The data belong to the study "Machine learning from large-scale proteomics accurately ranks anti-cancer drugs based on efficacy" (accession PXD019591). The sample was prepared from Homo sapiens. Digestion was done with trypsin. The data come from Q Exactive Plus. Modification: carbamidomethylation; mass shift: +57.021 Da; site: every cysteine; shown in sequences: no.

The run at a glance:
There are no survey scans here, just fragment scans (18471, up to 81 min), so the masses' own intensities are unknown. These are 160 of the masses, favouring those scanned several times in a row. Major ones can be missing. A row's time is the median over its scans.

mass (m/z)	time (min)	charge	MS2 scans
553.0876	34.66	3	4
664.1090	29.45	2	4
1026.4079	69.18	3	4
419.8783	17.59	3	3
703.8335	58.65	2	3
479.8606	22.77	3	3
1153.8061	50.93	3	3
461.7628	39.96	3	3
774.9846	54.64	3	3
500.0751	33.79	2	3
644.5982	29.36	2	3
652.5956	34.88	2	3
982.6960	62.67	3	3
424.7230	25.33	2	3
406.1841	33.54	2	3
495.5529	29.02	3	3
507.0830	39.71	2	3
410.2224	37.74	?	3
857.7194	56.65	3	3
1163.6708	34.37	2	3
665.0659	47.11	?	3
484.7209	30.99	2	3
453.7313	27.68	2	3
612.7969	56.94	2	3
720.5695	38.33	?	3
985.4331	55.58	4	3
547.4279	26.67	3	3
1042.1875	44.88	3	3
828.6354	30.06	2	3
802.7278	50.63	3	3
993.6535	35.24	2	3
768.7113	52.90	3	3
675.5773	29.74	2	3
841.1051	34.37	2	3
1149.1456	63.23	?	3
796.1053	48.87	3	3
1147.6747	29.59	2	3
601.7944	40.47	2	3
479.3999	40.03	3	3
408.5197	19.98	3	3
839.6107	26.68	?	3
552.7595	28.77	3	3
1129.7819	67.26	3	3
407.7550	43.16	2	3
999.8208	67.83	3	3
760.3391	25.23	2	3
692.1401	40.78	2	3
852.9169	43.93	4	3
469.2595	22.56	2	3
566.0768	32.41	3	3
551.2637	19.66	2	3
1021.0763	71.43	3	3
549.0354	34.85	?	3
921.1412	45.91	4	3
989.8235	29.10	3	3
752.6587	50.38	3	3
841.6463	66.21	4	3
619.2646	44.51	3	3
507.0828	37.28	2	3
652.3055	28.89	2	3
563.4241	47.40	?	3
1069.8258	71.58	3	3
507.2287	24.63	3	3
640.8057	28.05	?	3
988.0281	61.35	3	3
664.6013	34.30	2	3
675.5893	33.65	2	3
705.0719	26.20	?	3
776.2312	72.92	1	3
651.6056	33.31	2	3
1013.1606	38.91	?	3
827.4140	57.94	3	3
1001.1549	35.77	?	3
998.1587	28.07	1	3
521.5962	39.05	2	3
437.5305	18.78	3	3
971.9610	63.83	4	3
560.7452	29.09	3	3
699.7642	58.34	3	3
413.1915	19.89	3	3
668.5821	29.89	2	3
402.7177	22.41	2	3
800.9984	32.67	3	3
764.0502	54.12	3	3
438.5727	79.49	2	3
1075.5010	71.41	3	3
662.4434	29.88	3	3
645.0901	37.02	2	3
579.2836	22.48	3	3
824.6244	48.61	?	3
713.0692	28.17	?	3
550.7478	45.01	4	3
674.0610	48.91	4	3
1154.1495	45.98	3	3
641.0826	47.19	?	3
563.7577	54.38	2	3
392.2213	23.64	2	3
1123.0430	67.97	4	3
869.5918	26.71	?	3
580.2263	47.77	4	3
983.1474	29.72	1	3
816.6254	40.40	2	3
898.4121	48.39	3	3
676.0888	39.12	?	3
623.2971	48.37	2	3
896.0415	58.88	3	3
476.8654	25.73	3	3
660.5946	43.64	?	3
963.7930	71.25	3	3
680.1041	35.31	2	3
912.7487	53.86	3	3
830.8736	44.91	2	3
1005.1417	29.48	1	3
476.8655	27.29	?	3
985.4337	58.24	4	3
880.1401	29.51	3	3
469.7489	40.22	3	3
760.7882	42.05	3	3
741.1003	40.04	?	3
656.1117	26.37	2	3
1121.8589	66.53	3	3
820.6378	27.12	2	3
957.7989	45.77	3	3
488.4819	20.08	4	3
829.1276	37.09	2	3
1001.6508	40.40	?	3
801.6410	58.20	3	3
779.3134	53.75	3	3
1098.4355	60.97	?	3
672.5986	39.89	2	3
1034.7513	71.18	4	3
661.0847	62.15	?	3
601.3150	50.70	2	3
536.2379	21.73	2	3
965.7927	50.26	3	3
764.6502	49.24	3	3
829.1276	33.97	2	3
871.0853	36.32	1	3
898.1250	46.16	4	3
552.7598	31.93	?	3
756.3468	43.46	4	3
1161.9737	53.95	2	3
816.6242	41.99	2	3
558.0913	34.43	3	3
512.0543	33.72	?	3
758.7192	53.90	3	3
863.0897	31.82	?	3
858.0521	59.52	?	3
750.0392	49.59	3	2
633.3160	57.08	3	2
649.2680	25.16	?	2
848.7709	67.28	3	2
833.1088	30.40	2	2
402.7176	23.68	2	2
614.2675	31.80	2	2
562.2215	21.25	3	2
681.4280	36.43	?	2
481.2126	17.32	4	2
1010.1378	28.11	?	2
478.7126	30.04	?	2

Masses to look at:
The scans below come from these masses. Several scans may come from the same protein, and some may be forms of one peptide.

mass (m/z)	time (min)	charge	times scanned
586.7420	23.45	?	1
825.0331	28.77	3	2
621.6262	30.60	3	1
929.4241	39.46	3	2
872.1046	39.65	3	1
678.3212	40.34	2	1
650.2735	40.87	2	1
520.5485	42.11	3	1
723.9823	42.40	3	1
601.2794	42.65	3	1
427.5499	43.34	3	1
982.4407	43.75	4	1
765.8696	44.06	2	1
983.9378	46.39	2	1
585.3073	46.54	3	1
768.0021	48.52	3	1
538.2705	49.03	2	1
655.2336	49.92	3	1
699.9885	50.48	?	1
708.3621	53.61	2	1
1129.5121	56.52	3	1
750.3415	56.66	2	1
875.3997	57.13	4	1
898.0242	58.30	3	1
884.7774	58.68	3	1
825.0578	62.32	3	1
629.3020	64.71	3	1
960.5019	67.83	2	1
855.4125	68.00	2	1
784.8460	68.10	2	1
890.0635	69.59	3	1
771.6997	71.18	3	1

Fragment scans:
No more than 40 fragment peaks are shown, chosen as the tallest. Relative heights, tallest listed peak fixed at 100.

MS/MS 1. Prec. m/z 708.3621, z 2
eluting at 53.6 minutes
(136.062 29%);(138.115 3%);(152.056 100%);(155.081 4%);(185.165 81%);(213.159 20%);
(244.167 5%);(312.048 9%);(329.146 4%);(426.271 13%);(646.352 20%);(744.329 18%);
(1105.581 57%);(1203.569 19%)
Annotated peaks: 185.165 is a2 | 213.159 is b2 | 244.167 is y2 | 426.271 is y4-H3PO4 | 646.352 is y6-H3PO4 | 744.329 is y6 | 1105.581 is y11-H3PO4 | 1203.569 is y11
Likeliest peptide: VISGTTLGYLS[Phospho]PK
Certainty: highly likely
Protein: Double-stranded RNA-binding protein Staufen homolog 2 (STAU2, Q9NUL3)

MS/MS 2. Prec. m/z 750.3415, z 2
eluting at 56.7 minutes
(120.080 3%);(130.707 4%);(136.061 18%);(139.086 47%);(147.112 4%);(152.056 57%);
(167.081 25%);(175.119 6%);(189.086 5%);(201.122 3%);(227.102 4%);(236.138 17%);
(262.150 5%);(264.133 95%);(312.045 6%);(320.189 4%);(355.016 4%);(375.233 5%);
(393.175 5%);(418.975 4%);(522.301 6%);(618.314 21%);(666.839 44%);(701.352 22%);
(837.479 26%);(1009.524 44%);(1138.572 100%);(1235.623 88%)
Annotated peaks: 120.080 is imm(F) | 167.081 is b2-H3PO4 | 175.119 is y1 | 201.122 is internal LS | 227.102 is internal PE | 262.150 is y2 | 264.133 is b3-H3PO4 | 375.233 is y3 | 393.175 is b4-H3PO4 | 522.301 is y4 | 618.314 is y11 2+ | 666.839 is y12 2+ | 701.352 is precursor-H3PO4 2+ | 837.479 is y7 | 1009.524 is y9 | 1138.572 is y10 | 1235.623 is y11
Likeliest peptide: S[Phospho]PPEGDTTLFLSR
Certainty: almost certain
Protein: Death-inducer obliterator 1 (DIDO1, Q9BTC0)

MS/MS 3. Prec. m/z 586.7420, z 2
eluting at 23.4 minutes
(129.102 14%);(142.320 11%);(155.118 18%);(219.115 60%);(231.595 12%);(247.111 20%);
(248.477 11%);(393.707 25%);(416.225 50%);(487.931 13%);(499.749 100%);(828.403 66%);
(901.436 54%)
Annotated peaks: 219.115 is a2 | 247.111 is b2 | 416.225 is y4 | 828.403 is y8-H3PO4
Likeliest peptide: M[Oxidation]VS[Phospho]QSQPGSR
Certainty: about even
Also possible: M[Oxidation]VSQS[Phospho]QPGSR, less likely
Protein: CLIP-associating protein 2 (CLASP2, O75122), if the peptide is right

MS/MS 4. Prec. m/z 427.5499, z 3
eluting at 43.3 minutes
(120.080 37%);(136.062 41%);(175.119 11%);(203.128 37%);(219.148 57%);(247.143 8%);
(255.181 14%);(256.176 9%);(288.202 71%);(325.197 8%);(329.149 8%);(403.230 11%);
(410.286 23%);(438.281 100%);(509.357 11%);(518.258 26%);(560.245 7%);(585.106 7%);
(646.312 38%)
Annotated peaks: 120.080 is b2-NH3 2+ | 175.119 is y1 | 256.176 is b2 | 288.202 is y2 | 325.197 is b3-H3PO4 | 403.230 is y3 | 438.281 is b4-H3PO4 | 518.258 is y4 | 646.312 is y6
Likeliest peptide: RVS[Phospho]LVGADDLR
Certainty: almost certain
Protein: Protein scribble homolog (SCRIB, Q14160)

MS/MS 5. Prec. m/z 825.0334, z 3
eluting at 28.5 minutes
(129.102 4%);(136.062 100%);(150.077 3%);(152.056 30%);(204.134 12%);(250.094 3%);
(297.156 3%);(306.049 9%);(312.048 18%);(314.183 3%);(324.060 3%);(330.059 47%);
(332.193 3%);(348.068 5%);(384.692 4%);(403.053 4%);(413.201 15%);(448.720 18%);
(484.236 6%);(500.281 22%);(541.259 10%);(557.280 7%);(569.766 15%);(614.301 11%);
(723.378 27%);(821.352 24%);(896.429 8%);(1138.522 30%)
Annotated peaks: 129.102 is y1-H2O | 204.134 is y2 | 297.156 is internal PAQ | 314.183 is y3-H2O | 332.193 is y3 | 384.692 is b10 2+ | 413.201 is b11 2+ | 448.720 is b12 2+ | 484.236 is b13 2+ | 500.281 is y5 | 541.259 is b15 2+ | 557.280 is b7 | 569.766 is b16 2+ | 614.301 is b8 | 723.378 is y8-H3PO4 | 821.352 is y8 | 896.429 is b12 | 1138.522 is b16
Likeliest peptide: RSAGGGAGPGGAAGGGVGGGDEPGS[Phospho]PAQGK
Certainty: highly likely
Protein: Twist-related protein 1 (TWIST1, Q15672)

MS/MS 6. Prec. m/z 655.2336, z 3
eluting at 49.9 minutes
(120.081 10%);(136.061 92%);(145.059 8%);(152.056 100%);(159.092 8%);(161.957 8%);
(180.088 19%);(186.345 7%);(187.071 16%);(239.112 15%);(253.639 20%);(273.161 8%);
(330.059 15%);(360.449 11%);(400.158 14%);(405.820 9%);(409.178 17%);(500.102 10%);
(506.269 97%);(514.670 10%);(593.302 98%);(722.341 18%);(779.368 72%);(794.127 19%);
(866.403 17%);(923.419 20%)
Annotated peaks: 120.081 is imm(F) | 145.059 is internal GS | 187.071 is internal GE | 239.112 is b2 | 253.639 is y4 2+ | 409.178 is b4-H3PO4 | 506.269 is y4 | 593.302 is y5 | 722.341 is y6 | 779.368 is y7 | 866.403 is y8 | 923.419 is y9
Likeliest peptide: THS[Phospho]TSS[Phospho]S[Phospho]LGSGESPFSR
Certainty: less likely
Also possible: THS[Phospho]TS[Phospho]SS[Phospho]LGSGESPFSR, less likely; THS[Phospho]TS[Phospho]S[Phospho]SLGSGESPFSR, less likely; THSTS[Phospho]S[Phospho]S[Phospho]LGSGESPFSR, less likely
Protein: Protein NDRG3 (NDRG3, Q9UGV2), if the peptide is right

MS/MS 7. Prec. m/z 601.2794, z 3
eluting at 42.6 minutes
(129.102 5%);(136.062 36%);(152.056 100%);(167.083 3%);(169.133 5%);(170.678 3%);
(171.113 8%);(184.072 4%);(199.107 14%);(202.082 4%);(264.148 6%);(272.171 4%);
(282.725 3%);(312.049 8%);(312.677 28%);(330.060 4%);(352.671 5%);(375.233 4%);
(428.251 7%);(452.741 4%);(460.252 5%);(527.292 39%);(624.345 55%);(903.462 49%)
Annotated peaks: 184.072 is b2-H2O | 202.082 is b2 | 264.148 is y5 2+ | 272.171 is y2 | 312.677 is y6 2+ | 527.292 is y5 | 624.345 is y6
Likeliest peptide: NSPNNISGIS[Phospho]NPPGTPR
Certainty: more likely than not
Also possible: NSPNNIS[Phospho]GISNPPGTPR, less likely
Protein: Single-stranded DNA-binding protein 3 (SSBP3, Q9BWW4)

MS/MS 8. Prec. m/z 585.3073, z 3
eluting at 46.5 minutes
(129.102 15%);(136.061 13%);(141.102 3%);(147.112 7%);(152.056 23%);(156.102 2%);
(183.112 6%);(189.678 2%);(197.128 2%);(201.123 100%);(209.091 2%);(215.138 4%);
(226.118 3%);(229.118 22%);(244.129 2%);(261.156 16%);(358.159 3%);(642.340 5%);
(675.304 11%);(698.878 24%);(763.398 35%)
Annotated peaks: 129.102 is y1-H2O | 147.112 is y1 | 201.123 is a2 | 229.118 is b2 | 244.129 is y2-NH3 | 261.156 is y2 | 358.159 is b3 | 642.340 is y11 2+ | 675.304 is y6 | 698.878 is y12 2+ | 763.398 is y13 2+
Likeliest peptide: DLEIERPILGQNDNK
Certainty: highly likely
Protein: Protein NDRG3 (NDRG3, Q9UGV2)

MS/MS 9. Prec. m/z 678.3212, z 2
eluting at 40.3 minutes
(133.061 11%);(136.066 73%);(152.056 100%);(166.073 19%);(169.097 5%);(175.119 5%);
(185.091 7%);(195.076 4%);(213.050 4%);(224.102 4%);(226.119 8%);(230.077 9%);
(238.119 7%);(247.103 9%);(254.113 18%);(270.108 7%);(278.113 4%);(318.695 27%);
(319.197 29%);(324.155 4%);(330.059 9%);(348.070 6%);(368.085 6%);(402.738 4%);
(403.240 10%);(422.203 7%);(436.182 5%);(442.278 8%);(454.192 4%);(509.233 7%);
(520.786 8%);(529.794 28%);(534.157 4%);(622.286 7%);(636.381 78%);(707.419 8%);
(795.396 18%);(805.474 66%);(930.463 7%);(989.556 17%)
Annotated peaks: 175.119 is y1 | 270.108 is b3-H3PO4 | 318.695 is y6 2+ | 368.085 is b3 | 402.738 is y8 2+ | 442.278 is y4 | 454.192 is b5-H3PO4 | 534.157 is b5-H2O | 622.286 is b7-H3PO4 | 636.381 is y6 | 707.419 is y7
Likeliest peptide: AES[Phospho]PSPAPPPGLR
Certainty: highly likely
Also possible: AESPS[Phospho]PAPPPGLR, less likely
Protein: Spindlin interactor and repressor of chromatin-binding protein (SPINDOC, Q9BUA3)

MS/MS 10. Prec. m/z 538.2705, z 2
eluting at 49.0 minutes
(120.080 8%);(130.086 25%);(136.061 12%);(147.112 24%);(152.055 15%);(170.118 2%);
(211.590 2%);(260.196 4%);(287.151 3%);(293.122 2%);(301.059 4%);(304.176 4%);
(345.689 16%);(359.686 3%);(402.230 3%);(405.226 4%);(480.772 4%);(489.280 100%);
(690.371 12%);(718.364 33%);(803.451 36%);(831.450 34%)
Annotated peaks: 120.080 is imm(F) | 130.086 is y1-NH3 | 147.112 is y1 | 260.196 is y2 | 287.151 is b2-NH3 | 304.176 is b2 | 359.686 is b6-H3PO4 2+ | 405.226 is b3 | 489.280 is precursor-H3PO4 2+ | 718.364 is b6-H3PO4 | 831.450 is b7-H3PO4
Likeliest peptide: FRTPS[Phospho]FLK
Certainty: more likely than not
Also possible: FRT[Phospho]PSFLK, less likely
Protein: Alpha-adducin (ADD1, P35611) (or a close relative), if the peptide is right

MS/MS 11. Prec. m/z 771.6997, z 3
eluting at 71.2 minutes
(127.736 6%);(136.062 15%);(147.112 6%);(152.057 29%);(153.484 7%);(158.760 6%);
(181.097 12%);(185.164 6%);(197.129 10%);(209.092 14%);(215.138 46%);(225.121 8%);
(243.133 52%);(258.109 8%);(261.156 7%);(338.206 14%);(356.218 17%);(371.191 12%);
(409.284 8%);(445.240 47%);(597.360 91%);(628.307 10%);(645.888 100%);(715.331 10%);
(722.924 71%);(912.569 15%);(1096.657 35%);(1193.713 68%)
Annotated peaks: 147.112 is y1 | 215.138 is a2 | 225.121 is b2-H2O | 243.133 is b2 | 261.156 is y2 | 338.206 is b3-H2O | 356.218 is b3 | 371.191 is internal LQE | 445.240 is y4 | 628.307 is y6-H3PO4 | 715.331 is y7-H3PO4
Likeliest peptide: ELLVSALQELESSTSNS[Phospho]PSNK
Certainty: more likely than not
Also possible: ELLVSALQELESSTS[Phospho]NSPSNK, less likely
Protein: Conserved oligomeric Golgi complex subunit 1 (COG1, Q8WTW3)

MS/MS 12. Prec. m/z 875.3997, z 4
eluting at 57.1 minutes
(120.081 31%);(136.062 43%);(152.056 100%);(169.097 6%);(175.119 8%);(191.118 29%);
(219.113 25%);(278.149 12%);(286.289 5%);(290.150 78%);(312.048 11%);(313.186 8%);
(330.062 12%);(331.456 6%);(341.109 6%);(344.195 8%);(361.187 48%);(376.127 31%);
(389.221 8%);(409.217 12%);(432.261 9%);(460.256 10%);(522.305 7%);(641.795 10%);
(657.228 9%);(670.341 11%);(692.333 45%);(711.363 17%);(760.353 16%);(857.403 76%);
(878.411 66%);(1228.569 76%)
Annotated peaks: 120.081 is imm(F) | 169.097 is internal AP | 175.119 is y1 | 191.118 is a2 | 219.113 is b2 | 290.150 is b3 | 361.187 is b4 | 376.127 is internal PPT[Phospho] | 389.221 is internal FAAV | 409.217 is y3 | 432.261 is a5 | 460.256 is b5 | 522.305 is y4 | 641.795 is y11 2+ | 760.353 is y14-H3PO4 2+ | 857.403 is y16-H3PO4 2+ | 1228.569 is b25 2+
Likeliest peptide: AFAAVPTSHPPEDAPAQPPT[Phospho]PGPAAS[Phospho]PEQLSFR
Certainty: highly likely
Protein: Protein scribble homolog (SCRIB, Q14160)

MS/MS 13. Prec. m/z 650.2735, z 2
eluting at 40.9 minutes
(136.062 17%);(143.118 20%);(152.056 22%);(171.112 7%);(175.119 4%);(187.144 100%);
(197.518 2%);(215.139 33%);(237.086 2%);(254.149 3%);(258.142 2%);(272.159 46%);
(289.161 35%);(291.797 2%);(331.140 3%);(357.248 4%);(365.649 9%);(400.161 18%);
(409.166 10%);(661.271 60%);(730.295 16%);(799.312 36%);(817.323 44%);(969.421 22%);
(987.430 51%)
Annotated peaks: 143.118 is internal LG-CO | 171.112 is internal LG | 175.119 is y1 | 187.144 is a2 | 215.139 is b2 | 254.149 is b3-H2O | 258.142 is internal GLS | 272.159 is b3 | 289.161 is y2 | 331.140 is y5 2+ | 365.649 is y6-H3PO4 2+ | 409.166 is y7-H3PO4 2+ | 661.271 is y5 | 730.295 is y6-H3PO4 | 817.323 is y7-H3PO4 | 987.430 is y9-H3PO4
Likeliest peptide: TLGLSS[Phospho]PCDNR
Certainty: almost certain
Protein: Dual specificity protein phosphatase 6 (DUSP6, Q16828)

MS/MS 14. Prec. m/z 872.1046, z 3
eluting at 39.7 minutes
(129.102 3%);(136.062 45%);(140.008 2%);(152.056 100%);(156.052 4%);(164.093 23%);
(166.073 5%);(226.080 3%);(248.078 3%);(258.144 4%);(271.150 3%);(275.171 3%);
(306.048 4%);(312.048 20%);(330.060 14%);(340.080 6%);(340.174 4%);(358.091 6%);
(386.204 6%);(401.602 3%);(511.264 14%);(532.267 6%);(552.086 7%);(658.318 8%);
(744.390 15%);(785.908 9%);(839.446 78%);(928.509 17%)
Annotated peaks: 129.102 is y1-H2O | 258.144 is y2-NH3 | 271.150 is b2 | 275.171 is y2 | 340.174 is b3-H3PO4 | 386.204 is y3-NH3 | 511.264 is b9-H3PO4 2+ | 532.267 is y4 | 658.318 is b11 2+ | 744.390 is b15-H3PO4 2+ | 839.446 is precursor-H3PO4 3+ | 928.509 is y8
Likeliest peptide: RNS[Phospho]VERPAEPVAGAATPSLVEQQK
Certainty: highly likely
Protein: Death-inducer obliterator 1 (DIDO1, Q9BTC0)

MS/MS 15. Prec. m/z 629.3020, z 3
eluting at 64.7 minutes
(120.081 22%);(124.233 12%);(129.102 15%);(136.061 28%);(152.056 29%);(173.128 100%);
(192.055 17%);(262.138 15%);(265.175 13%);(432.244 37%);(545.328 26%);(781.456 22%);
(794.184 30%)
Annotated peaks: 129.102 is y1-H2O | 173.128 is a2 | 262.138 is y2 | 432.244 is y4 | 545.328 is y5 | 781.456 is y7
Likeliest peptide: SLS[Phospho]TSGESLYHVLGLDK
Certainty: less likely
Also possible: S[Phospho]LSTSGESLYHVLGLDK, less likely; SLSTSGES[Phospho]LYHVLGLDK, less likely; SLSTS[Phospho]GESLYHVLGLDK, less likely
Protein: DnaJ homolog subfamily C member 5 (DNAJC5, Q9H3Z4), if the peptide is right

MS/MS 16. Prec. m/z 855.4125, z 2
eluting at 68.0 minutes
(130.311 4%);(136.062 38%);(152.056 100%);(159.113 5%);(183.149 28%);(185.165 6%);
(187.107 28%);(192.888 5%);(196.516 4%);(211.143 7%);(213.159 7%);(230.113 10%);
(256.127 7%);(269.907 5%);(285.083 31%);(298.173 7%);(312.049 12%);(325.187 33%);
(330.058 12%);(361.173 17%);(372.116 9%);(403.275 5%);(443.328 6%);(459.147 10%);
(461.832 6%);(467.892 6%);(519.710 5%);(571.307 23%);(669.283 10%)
Annotated peaks: 185.165 is a2 | 187.107 is y2-H3PO4 | 213.159 is b2 | 285.083 is y2 | 298.173 is internal SPL | 325.187 is internal PLN | 361.173 is y4-H3PO4 | 372.116 is y3 | 459.147 is y4 | 571.307 is y6-H3PO4 | 669.283 is y6
Likeliest peptide: VLTQMGSPLNPISSVS[Phospho]
Certainty: highly likely
Protein: Mothers against decapentaplegic homolog 5 (SMAD5, Q99717)

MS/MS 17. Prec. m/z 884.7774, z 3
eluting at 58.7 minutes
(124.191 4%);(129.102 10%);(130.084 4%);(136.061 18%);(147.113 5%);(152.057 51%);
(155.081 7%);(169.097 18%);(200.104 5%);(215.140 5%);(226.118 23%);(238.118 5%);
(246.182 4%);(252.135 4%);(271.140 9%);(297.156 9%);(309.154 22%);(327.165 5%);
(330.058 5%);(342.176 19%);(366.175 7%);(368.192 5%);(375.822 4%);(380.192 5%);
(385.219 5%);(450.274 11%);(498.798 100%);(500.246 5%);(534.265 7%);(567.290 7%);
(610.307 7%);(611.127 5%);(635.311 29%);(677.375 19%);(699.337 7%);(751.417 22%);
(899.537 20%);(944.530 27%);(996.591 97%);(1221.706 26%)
Annotated peaks: 129.102 is y1-H2O | 130.084 is y1-NH3 | 147.113 is y1 | 155.081 is internal PG | 169.097 is internal AP | 200.104 is b3 | 226.118 is internal QP | 246.182 is y2 | 271.140 is b4 | 297.156 is internal APAG | 327.165 is internal PGTA | 342.176 is b5 | 450.274 is y9 2+ | 498.798 is y10 2+ | 699.337 is b9 | 899.537 is y9 | 996.591 is y10 | 1221.706 is y13
Likeliest peptide: GAAAAATGQPGTAPAGT[Phospho]PGAPPLAGMAIVK
Certainty: more likely than not
Also possible: GAAAAATGQPGT[Phospho]APAGTPGAPPLAGMAIVK, less likely
Protein: Transcription intermediary factor 1-beta (TRIM28, Q13263)

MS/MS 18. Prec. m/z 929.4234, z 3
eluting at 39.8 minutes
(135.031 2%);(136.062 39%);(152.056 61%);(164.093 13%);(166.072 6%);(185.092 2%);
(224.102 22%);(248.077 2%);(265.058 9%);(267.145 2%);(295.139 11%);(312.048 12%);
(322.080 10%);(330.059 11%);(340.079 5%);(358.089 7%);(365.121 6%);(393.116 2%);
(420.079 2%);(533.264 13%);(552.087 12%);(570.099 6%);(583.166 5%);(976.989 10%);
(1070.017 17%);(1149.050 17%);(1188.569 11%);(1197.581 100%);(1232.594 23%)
Annotated peaks: 185.092 is internal PS | 224.102 is b3-H3PO4 | 265.058 is b2 | 295.139 is b4-H3PO4 | 322.080 is b3 | 365.121 is a4 | 393.116 is b4 | 533.264 is y5 | 976.989 is y19 2+ | 1070.017 is y21 2+ | 1149.050 is y23 2+ | 1188.569 is y24-H2O 2+ | 1197.581 is y24 2+
Likeliest peptide: S[Phospho]PGAPSAGEAEARPSPSTTPLPDSSPSR
Certainty: highly likely
Protein: NHS-like protein 1 (NHSL1, Q5SYE7)

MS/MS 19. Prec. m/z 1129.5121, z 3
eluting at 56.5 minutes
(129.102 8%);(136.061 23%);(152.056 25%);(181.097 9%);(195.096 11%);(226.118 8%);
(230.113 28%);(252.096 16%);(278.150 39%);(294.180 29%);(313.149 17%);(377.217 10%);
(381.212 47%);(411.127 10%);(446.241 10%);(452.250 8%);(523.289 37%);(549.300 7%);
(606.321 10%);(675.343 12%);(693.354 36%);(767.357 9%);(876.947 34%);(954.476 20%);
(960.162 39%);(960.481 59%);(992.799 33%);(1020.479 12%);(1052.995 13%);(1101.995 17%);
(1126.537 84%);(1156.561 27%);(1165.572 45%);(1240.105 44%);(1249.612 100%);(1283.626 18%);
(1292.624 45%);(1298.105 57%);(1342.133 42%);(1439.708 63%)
Annotated peaks: 129.102 is y1-H2O | 226.118 is internal PQ | 230.113 is b2 | 294.180 is y2 | 313.149 is b3-H3PO4 | 381.212 is y3 | 411.127 is b3 | 452.250 is y4 | 523.289 is y5 | 549.300 is internal PPVSPA | 606.321 is b6-H3PO4 | 693.354 is b7-H3PO4 | 767.357 is y7 | 992.799 is y27 3+ | 1101.995 is y19 2+ | 1126.537 is y10 | 1165.572 is y21-H3PO4 2+ | 1249.612 is y23-H3PO4 2+ | 1439.708 is y27-H3PO4 2+
Likeliest peptide: TQT[Phospho]PPVSPAPQPTEERLPSS[Phospho]PVYEDAASFK
Certainty: about even
Also possible: TQT[Phospho]PPVSPAPQPTEERLPS[Phospho]SPVYEDAASFK, less likely; TQT[Phospho]PPVSPAPQPT[Phospho]EERLPSSPVYEDAASFK, less likely
Protein: Src substrate cortactin (CTTN, Q14247)

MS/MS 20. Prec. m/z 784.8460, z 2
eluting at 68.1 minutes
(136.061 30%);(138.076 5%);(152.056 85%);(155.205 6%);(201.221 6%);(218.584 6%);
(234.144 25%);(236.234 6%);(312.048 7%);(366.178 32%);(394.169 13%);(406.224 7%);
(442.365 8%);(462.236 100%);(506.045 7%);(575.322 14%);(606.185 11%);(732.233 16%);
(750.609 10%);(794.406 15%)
Annotated peaks: 234.144 is y2 | 394.169 is b4-H3PO4 | 462.236 is y4 | 575.322 is y5 | 606.185 is b5 | 732.233 is b7-H2O
Likeliest peptide: [Gln->pyro-Glu]-QNS[Phospho]VNSGMLLPMSK
Certainty: about even
Also possible: [Gln->pyro-Glu]-QNSVNS[Phospho]GMLLPMSK, less likely
Protein: PH domain leucine-rich repeat-containing protein phosphatase 2 (PHLPP2, Q6ZVD8)

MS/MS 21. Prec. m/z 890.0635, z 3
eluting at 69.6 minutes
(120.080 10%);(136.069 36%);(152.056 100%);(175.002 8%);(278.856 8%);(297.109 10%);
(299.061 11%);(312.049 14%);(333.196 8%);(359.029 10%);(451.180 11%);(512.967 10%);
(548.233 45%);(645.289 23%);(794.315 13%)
Annotated peaks: 120.080 is imm(F) | 297.109 is y2 | 451.180 is y4 | 548.233 is y5 | 645.289 is y6
Likeliest peptide: FDPFGPIGTS[Phospho]PPGPNPDHLPPPGYD
Certainty: about even
Also possible: FDPFGPIGT[Phospho]SPPGPNPDHLPPPGYD, less likely
Protein: Proteasome inhibitor PI31 subunit (PSMF1, Q92530), if the peptide is right

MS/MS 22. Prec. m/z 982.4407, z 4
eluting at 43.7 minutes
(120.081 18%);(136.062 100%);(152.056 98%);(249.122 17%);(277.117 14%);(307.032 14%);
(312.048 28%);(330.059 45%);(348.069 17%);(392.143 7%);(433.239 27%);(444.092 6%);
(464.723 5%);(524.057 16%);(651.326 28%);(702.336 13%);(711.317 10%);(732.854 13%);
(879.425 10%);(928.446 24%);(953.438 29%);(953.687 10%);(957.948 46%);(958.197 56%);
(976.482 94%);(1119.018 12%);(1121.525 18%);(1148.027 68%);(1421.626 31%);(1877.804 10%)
Annotated peaks: 120.081 is imm(F) | 249.122 is a2 | 277.117 is b2 | 392.143 is b3 | 433.239 is y4 | 464.723 is y9 2+ | 651.326 is y19 3+ | 702.336 is y7 | 711.317 is b12 2+ | 732.854 is y15 2+ | 879.425 is y17 2+ | 928.446 is y9 | 953.438 is b7 | 957.948 is precursor-H3PO4 4+ | 958.197 is precursor-H3PO4 4+ isotope | 976.482 is y19 2+ | 1121.525 is b9 | 1148.027 is y23-H3PO4 2+ | 1421.626 is b12 | 1877.804 is b17-H3PO4
Likeliest peptide: FEDYLREPAQGDLGCGS[Phospho]PPHRPPAPSSPEGPDTGQK
Certainty: highly likely
Protein: Isoform 2 of Oxidation resistance protein 1 (OXR1, Q8N573-2)

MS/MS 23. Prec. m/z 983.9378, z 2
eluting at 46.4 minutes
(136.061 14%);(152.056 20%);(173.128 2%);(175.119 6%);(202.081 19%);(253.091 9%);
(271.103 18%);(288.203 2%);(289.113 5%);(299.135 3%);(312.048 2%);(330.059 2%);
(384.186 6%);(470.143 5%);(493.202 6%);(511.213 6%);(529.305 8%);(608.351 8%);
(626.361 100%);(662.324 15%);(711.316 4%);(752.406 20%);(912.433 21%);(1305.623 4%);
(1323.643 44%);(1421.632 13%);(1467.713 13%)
Annotated peaks: 175.119 is y1 | 202.081 is b2 | 271.103 is b3-H2O | 288.203 is y2 | 289.113 is b3 | 299.135 is internal PSN | 384.186 is b4-H2O | 529.305 is y5 | 608.351 is y6-H2O | 626.361 is y6 | 662.324 is y13-H3PO4 2+ | 711.316 is y13 2+ | 752.406 is y8-H3PO4 | 912.433 is y9-H3PO4 | 1323.643 is y13-H3PO4 | 1421.632 is y13 | 1467.713 is y15-H3PO4
Likeliest peptide: NSSLGSPSNLCGS[Phospho]PPGSIR
Certainty: almost certain
Protein: RING finger protein unkempt homolog (UNK, Q9C0B0)

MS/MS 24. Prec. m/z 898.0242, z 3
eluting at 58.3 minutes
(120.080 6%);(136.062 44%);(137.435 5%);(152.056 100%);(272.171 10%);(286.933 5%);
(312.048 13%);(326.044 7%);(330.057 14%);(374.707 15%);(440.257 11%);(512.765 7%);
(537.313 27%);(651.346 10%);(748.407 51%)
Annotated peaks: 120.080 is imm(F) | 272.171 is y2 | 374.707 is y8 2+ | 440.257 is y4 | 537.313 is y5 | 651.346 is y7 | 748.407 is y8
Likeliest peptide: QRPS[Phospho]YDIFEDS[Phospho]DDSEPGGPPAPR
Certainty: less likely
Also possible: QRPS[Phospho]YDIFEDSDDS[Phospho]EPGGPPAPR, less likely; QRPSYDIFEDS[Phospho]DDS[Phospho]EPGGPPAPR, less likely; QRPSY[Phospho]DIFEDS[Phospho]DDSEPGGPPAPR, less likely
Protein: Histone-lysine N-methyltransferase 2B (KMT2B, Q9UMN6), if the peptide is right

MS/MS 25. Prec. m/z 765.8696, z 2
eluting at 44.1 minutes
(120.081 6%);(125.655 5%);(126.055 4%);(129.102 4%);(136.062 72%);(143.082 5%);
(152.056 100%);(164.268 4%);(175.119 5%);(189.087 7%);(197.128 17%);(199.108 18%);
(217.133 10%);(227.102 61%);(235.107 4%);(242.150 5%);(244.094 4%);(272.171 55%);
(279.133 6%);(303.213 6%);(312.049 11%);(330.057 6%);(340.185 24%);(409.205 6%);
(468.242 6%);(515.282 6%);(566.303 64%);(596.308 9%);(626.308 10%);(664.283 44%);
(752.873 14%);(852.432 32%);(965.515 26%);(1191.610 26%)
Annotated peaks: 143.082 is b2 | 175.119 is y1 | 197.128 is internal VP | 199.108 is internal PE-CO | 227.102 is internal PE | 242.150 is b3 | 272.171 is y2 | 340.185 is internal PEL | 468.242 is b5 | 566.303 is y6-H3PO4 | 596.308 is y12-H3PO4 2+ | 664.283 is y6 | 852.432 is y9-H3PO4 | 965.515 is y10-H3PO4 | 1191.610 is y12-H3PO4
Likeliest peptide: AAVPELSAQPAGS[Phospho]PR
Certainty: almost certain
Protein: Wilms tumor protein 1-interacting protein (WTIP, A6NIX2)

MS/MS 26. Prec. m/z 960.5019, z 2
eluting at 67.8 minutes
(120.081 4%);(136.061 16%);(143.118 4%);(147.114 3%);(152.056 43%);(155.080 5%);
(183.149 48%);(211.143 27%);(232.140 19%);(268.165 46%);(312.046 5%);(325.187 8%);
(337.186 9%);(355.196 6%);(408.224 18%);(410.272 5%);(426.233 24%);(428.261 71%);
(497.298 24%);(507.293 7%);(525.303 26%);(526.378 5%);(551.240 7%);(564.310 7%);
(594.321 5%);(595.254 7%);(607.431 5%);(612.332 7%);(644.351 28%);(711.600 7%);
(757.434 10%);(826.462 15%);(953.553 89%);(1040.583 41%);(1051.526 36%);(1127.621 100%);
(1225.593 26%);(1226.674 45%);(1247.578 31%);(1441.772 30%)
Annotated peaks: 120.081 is imm(F) | 143.118 is a2 | 183.149 is internal LP-CO | 211.143 is internal LP | 232.140 is y2 | 268.165 is b3 | 355.196 is internal PLGS | 426.233 is internal PLGSA | 428.261 is y4 | 507.293 is b6-H2O | 525.303 is b6 | 564.310 is y11-H3PO4 2+ | 595.254 is y5 | 644.351 is y6-H3PO4 | 757.434 is y7-H3PO4 | 826.462 is y17-H3PO4 2+ | 953.553 is y9-H3PO4 | 1040.583 is y10-H3PO4 | 1051.526 is y9 | 1127.621 is y11-H3PO4 | 1225.593 is y11 | 1226.674 is y12-H3PO4 | 1441.772 is y15-H3PO4
Likeliest peptide: GLPLGSAVSSPVLFS[Phospho]PVGR
Certainty: almost certain
Protein: Nuclear pore complex protein Nup133 (NUP133, Q8WUM0)

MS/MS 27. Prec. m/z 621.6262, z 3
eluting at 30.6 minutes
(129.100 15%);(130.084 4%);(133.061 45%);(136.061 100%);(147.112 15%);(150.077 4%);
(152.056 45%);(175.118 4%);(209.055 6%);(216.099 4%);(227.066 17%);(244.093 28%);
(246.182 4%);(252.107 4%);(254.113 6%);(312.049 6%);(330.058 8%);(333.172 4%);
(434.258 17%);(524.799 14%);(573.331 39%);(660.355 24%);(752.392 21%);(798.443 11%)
Annotated peaks: 129.100 is y1-H2O | 130.084 is y1-NH3 | 147.112 is y1 | 216.099 is a2 | 227.066 is b2-NH3 | 244.093 is b2 | 246.182 is y2 | 434.258 is y4 | 524.799 is y9 2+ | 660.355 is y12-H3PO4 2+ | 798.443 is y7
Likeliest peptide: DQTTS[Phospho]TTHINHISTVK
Certainty: about even
Also possible: DQTTST[Phospho]THINHISTVK, less likely; DQTTSTT[Phospho]HINHISTVK, less likely
Protein: Protein FAM171B (FAM171B, Q6P995)

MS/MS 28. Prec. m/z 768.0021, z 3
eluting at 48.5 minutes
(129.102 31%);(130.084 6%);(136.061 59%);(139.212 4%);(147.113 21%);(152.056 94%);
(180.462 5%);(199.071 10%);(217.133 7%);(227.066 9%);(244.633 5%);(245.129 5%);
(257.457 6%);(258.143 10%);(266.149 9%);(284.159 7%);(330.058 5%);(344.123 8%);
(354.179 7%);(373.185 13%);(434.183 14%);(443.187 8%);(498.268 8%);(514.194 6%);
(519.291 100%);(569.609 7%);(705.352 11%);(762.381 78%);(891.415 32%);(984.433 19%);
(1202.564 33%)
Annotated peaks: 129.102 is y1-H2O | 130.084 is y1-NH3 | 147.113 is y1 | 217.133 is internal PF-CO | 227.066 is b2-NH3 | 245.129 is internal PF | 258.143 is y2-NH3 | 354.179 is b3-H2O | 373.185 is y7-NH3 2+ | 443.187 is b8-H2O 2+ | 519.291 is y4 | 705.352 is y6 | 762.381 is y7 | 891.415 is y8 | 984.433 is b9-H2O | 1202.564 is y11-H3PO4
Likeliest peptide: QDKPMDTSVLS[Phospho]EEGGEPFQK
Certainty: more likely than not
Also possible: QDKPMDTS[Phospho]VLSEEGGEPFQK, less likely; QDKPMDT[Phospho]SVLSEEGGEPFQK, less likely
Protein: TP53-binding protein 1 (TP53BP1, Q12888)

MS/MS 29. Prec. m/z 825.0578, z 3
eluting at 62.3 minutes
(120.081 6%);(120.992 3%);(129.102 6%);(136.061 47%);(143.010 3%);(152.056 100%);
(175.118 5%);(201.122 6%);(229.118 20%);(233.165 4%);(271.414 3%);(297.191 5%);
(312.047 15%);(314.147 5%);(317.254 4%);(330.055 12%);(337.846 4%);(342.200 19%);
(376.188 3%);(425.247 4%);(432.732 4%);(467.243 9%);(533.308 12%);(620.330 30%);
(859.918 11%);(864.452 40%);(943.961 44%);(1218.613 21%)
Annotated peaks: 120.081 is imm(F) | 175.118 is y1 | 201.122 is a2 | 229.118 is b2 | 297.191 is internal PAK | 342.200 is b3 | 376.188 is internal DIF | 425.247 is internal PAKQ | 432.732 is y8 2+ | 467.243 is y9-H3PO4 2+ | 533.308 is y5 | 620.330 is y6 | 859.918 is y16-H3PO4 2+ | 864.452 is y8 | 943.961 is y18-H3PO4 2+ | 1218.613 is y12-H3PO4
Likeliest peptide: IDIFPAKQEN[Deamidated]GDLS[Phospho]PFSGTSLR
Certainty: highly likely
Protein: Isoform 2 of 1-phosphatidylinositol 4,5-bisphosphate phosphodiesterase gamma-1 (PLCG1, P19174-2)

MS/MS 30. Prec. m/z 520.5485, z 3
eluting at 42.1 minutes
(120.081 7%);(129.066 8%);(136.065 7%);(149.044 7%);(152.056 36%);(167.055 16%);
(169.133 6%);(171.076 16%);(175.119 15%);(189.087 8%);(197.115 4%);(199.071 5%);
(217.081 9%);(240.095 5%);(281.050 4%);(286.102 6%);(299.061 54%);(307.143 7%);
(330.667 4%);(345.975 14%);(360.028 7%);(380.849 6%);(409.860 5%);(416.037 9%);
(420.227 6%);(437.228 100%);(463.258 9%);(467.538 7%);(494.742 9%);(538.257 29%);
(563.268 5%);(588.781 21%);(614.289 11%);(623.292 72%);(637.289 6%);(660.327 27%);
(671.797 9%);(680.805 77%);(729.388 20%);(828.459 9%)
Annotated peaks: 175.119 is y1 | 189.087 is a2 | 199.071 is b2-H2O | 217.081 is b2 | 286.102 is b3-H3PO4 | 330.667 is y5 2+ | 437.228 is y7 2+ | 494.742 is y8 2+ | 538.257 is y9 2+ | 588.781 is y10 2+ | 623.292 is y11-H3PO4 2+ | 660.327 is y5 | 680.805 is y12-H3PO4 2+
Likeliest peptide: TDS[Phospho]TSDGRPAWMR
Certainty: almost certain
Protein: Cytoplasmic dynein 1 heavy chain 1 (DYNC1H1, Q14204)

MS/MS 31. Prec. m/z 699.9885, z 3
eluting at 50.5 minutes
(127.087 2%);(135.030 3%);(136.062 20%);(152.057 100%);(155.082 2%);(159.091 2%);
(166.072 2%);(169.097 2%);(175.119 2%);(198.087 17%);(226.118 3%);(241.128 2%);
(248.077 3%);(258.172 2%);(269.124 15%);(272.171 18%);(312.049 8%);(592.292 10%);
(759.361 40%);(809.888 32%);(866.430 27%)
Annotated peaks: 175.119 is y1 | 226.118 is internal PAG | 269.124 is b5 2+ | 272.171 is y2 | 809.888 is y15 2+
Likeliest peptide: ALS[Phospho]KGLQHEPAGVS[Phospho]GSFPR
Certainty: less likely
Also possible: ALS[Phospho]KGLQHEPAGVSGS[Phospho]FPR, less likely; ALSKGLQHEPAGVS[Phospho]GS[Phospho]FPR, less likely
Protein: Cullin-9 (CUL9, Q8IWT3), if the peptide is right

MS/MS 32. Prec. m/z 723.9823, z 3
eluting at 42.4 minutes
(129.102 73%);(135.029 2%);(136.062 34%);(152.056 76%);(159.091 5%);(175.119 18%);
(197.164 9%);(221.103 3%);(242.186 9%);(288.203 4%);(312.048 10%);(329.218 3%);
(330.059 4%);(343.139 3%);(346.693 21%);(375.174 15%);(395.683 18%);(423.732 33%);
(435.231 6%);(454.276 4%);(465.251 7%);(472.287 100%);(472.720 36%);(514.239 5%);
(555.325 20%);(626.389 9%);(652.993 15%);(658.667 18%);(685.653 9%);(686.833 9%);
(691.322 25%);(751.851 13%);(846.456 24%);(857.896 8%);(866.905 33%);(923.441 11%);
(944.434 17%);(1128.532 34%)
Annotated peaks: 159.091 is imm(W) | 175.119 is y1 | 242.186 is b2 | 288.203 is y2 | 329.218 is b3 | 346.693 is y6-H3PO4 2+ | 395.683 is y6 2+ | 423.732 is y8-H3PO4 2+ | 454.276 is y4-H2O | 472.287 is y4 | 472.720 is y8 2+ | 555.325 is y5-H3PO4 | 691.322 is precursor-H3PO4 3+ | 846.456 is y8-H3PO4 | 944.434 is y8 | 1128.532 is b10-H3PO4
Likeliest peptide: KLSSWDQAET[Phospho]PGHT[Phospho]PSLR
Certainty: more likely than not
Also possible: KLSS[Phospho]WDQAETPGHT[Phospho]PSLR, less likely
Protein: Splicing factor 3B subunit 1 (SF3B1, O75533)

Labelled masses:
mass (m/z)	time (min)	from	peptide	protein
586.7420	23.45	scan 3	M[Oxidation]VS[Phospho]QSQPGSR (only a guess)	CLASP2, if the peptide is right
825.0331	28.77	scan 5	RSAGGGAGPGGAAGGGVGGGDEPGS[Phospho]PAQGK	TWIST1
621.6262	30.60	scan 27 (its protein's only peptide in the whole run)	DQTTS[Phospho]TTHINHISTVK (site uncertain)	FAM171B (rests on one peptide)
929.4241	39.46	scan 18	S[Phospho]PGAPSAGEAEARPSPSTTPLPDSSPSR	NHSL1
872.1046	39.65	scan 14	RNS[Phospho]VERPAEPVAGAATPSLVEQQK	DIDO1
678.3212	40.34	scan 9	AES[Phospho]PSPAPPPGLR (site uncertain)	SPINDOC
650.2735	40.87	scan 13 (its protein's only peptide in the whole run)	TLGLSS[Phospho]PCDNR	DUSP6 (rests on one peptide)
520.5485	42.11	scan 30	TDS[Phospho]TSDGRPAWMR	DYNC1H1
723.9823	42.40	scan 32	KLSSWDQAET[Phospho]PGHT[Phospho]PSLR (site uncertain)	SF3B1
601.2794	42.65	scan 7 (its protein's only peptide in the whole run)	NSPNNISGIS[Phospho]NPPGTPR (site uncertain)	SSBP3 (rests on one peptide)
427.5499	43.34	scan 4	RVS[Phospho]LVGADDLR	SCRIB
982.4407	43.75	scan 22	FEDYLREPAQGDLGCGS[Phospho]PPHRPPAPSSPEGPDTGQK	OXR1
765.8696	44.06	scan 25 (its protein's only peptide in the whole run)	AAVPELSAQPAGS[Phospho]PR	WTIP (rests on one peptide)
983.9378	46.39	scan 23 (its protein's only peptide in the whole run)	NSSLGSPSNLCGS[Phospho]PPGSIR	UNK (rests on one peptide)
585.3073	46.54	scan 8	DLEIERPILGQNDNK	NDRG3
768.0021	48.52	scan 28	QDKPMDTSVLS[Phospho]EEGGEPFQK (site uncertain)	TP53BP1
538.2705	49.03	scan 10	FRTPS[Phospho]FLK (uncertain)	ADD1 (or a close relative), if the peptide is right
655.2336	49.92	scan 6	THS[Phospho]TSS[Phospho]S[Phospho]LGSGESPFSR (only a guess)	NDRG3, if the peptide is right
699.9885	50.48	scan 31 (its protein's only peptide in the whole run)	ALS[Phospho]KGLQHEPAGVS[Phospho]GSFPR (only a guess)	CUL9, if the peptide is right (rests on one peptide)
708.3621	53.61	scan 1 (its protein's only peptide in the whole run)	VISGTTLGYLS[Phospho]PK	STAU2 (rests on one peptide)
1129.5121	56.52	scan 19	TQT[Phospho]PPVSPAPQPTEERLPSS[Phospho]PVYEDAASFK (site uncertain)	CTTN
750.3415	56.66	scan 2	S[Phospho]PPEGDTTLFLSR	DIDO1
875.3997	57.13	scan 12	AFAAVPTSHPPEDAPAQPPT[Phospho]PGPAAS[Phospho]PEQLSFR	SCRIB
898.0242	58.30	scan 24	QRPS[Phospho]YDIFEDS[Phospho]DDSEPGGPPAPR (only a guess)	KMT2B, if the peptide is right
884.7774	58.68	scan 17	GAAAAATGQPGTAPAGT[Phospho]PGAPPLAGMAIVK (site uncertain)	TRIM28
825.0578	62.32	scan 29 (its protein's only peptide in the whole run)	IDIFPAKQEN[Deamidated]GDLS[Phospho]PFSGTSLR	PLCG1 (rests on one peptide)
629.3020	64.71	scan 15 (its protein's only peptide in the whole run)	SLS[Phospho]TSGESLYHVLGLDK (only a guess)	DNAJC5, if the peptide is right (rests on one peptide)
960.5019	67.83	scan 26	GLPLGSAVSSPVLFS[Phospho]PVGR	NUP133
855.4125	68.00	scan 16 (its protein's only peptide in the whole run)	VLTQMGSPLNPISSVS[Phospho]	SMAD5 (rests on one peptide)
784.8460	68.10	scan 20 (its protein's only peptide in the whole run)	[Gln->pyro-Glu]-QNS[Phospho]VNSGMLLPMSK (site uncertain)	PHLPP2 (rests on one peptide)
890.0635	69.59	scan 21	FDPFGPIGTS[Phospho]PPGPNPDHLPPPGYD (uncertain)	PSMF1, if the peptide is right
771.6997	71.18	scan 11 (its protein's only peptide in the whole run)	ELLVSALQELESSTSNS[Phospho]PSNK (site uncertain)	COG1 (rests on one peptide)

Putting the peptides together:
- Scans 2 and 14: 2 peptides of Death-inducer obliterator 1 (DIDO1, Q9BTC0). These scans cover residues 1040-1052 and 1454-1477 of its 2240 residues.
- Scans 4 and 12: 2 peptides of Protein scribble homolog (SCRIB, Q14160). These scans cover residues 1323-1355 and 1376-1386 of its 1655 residues.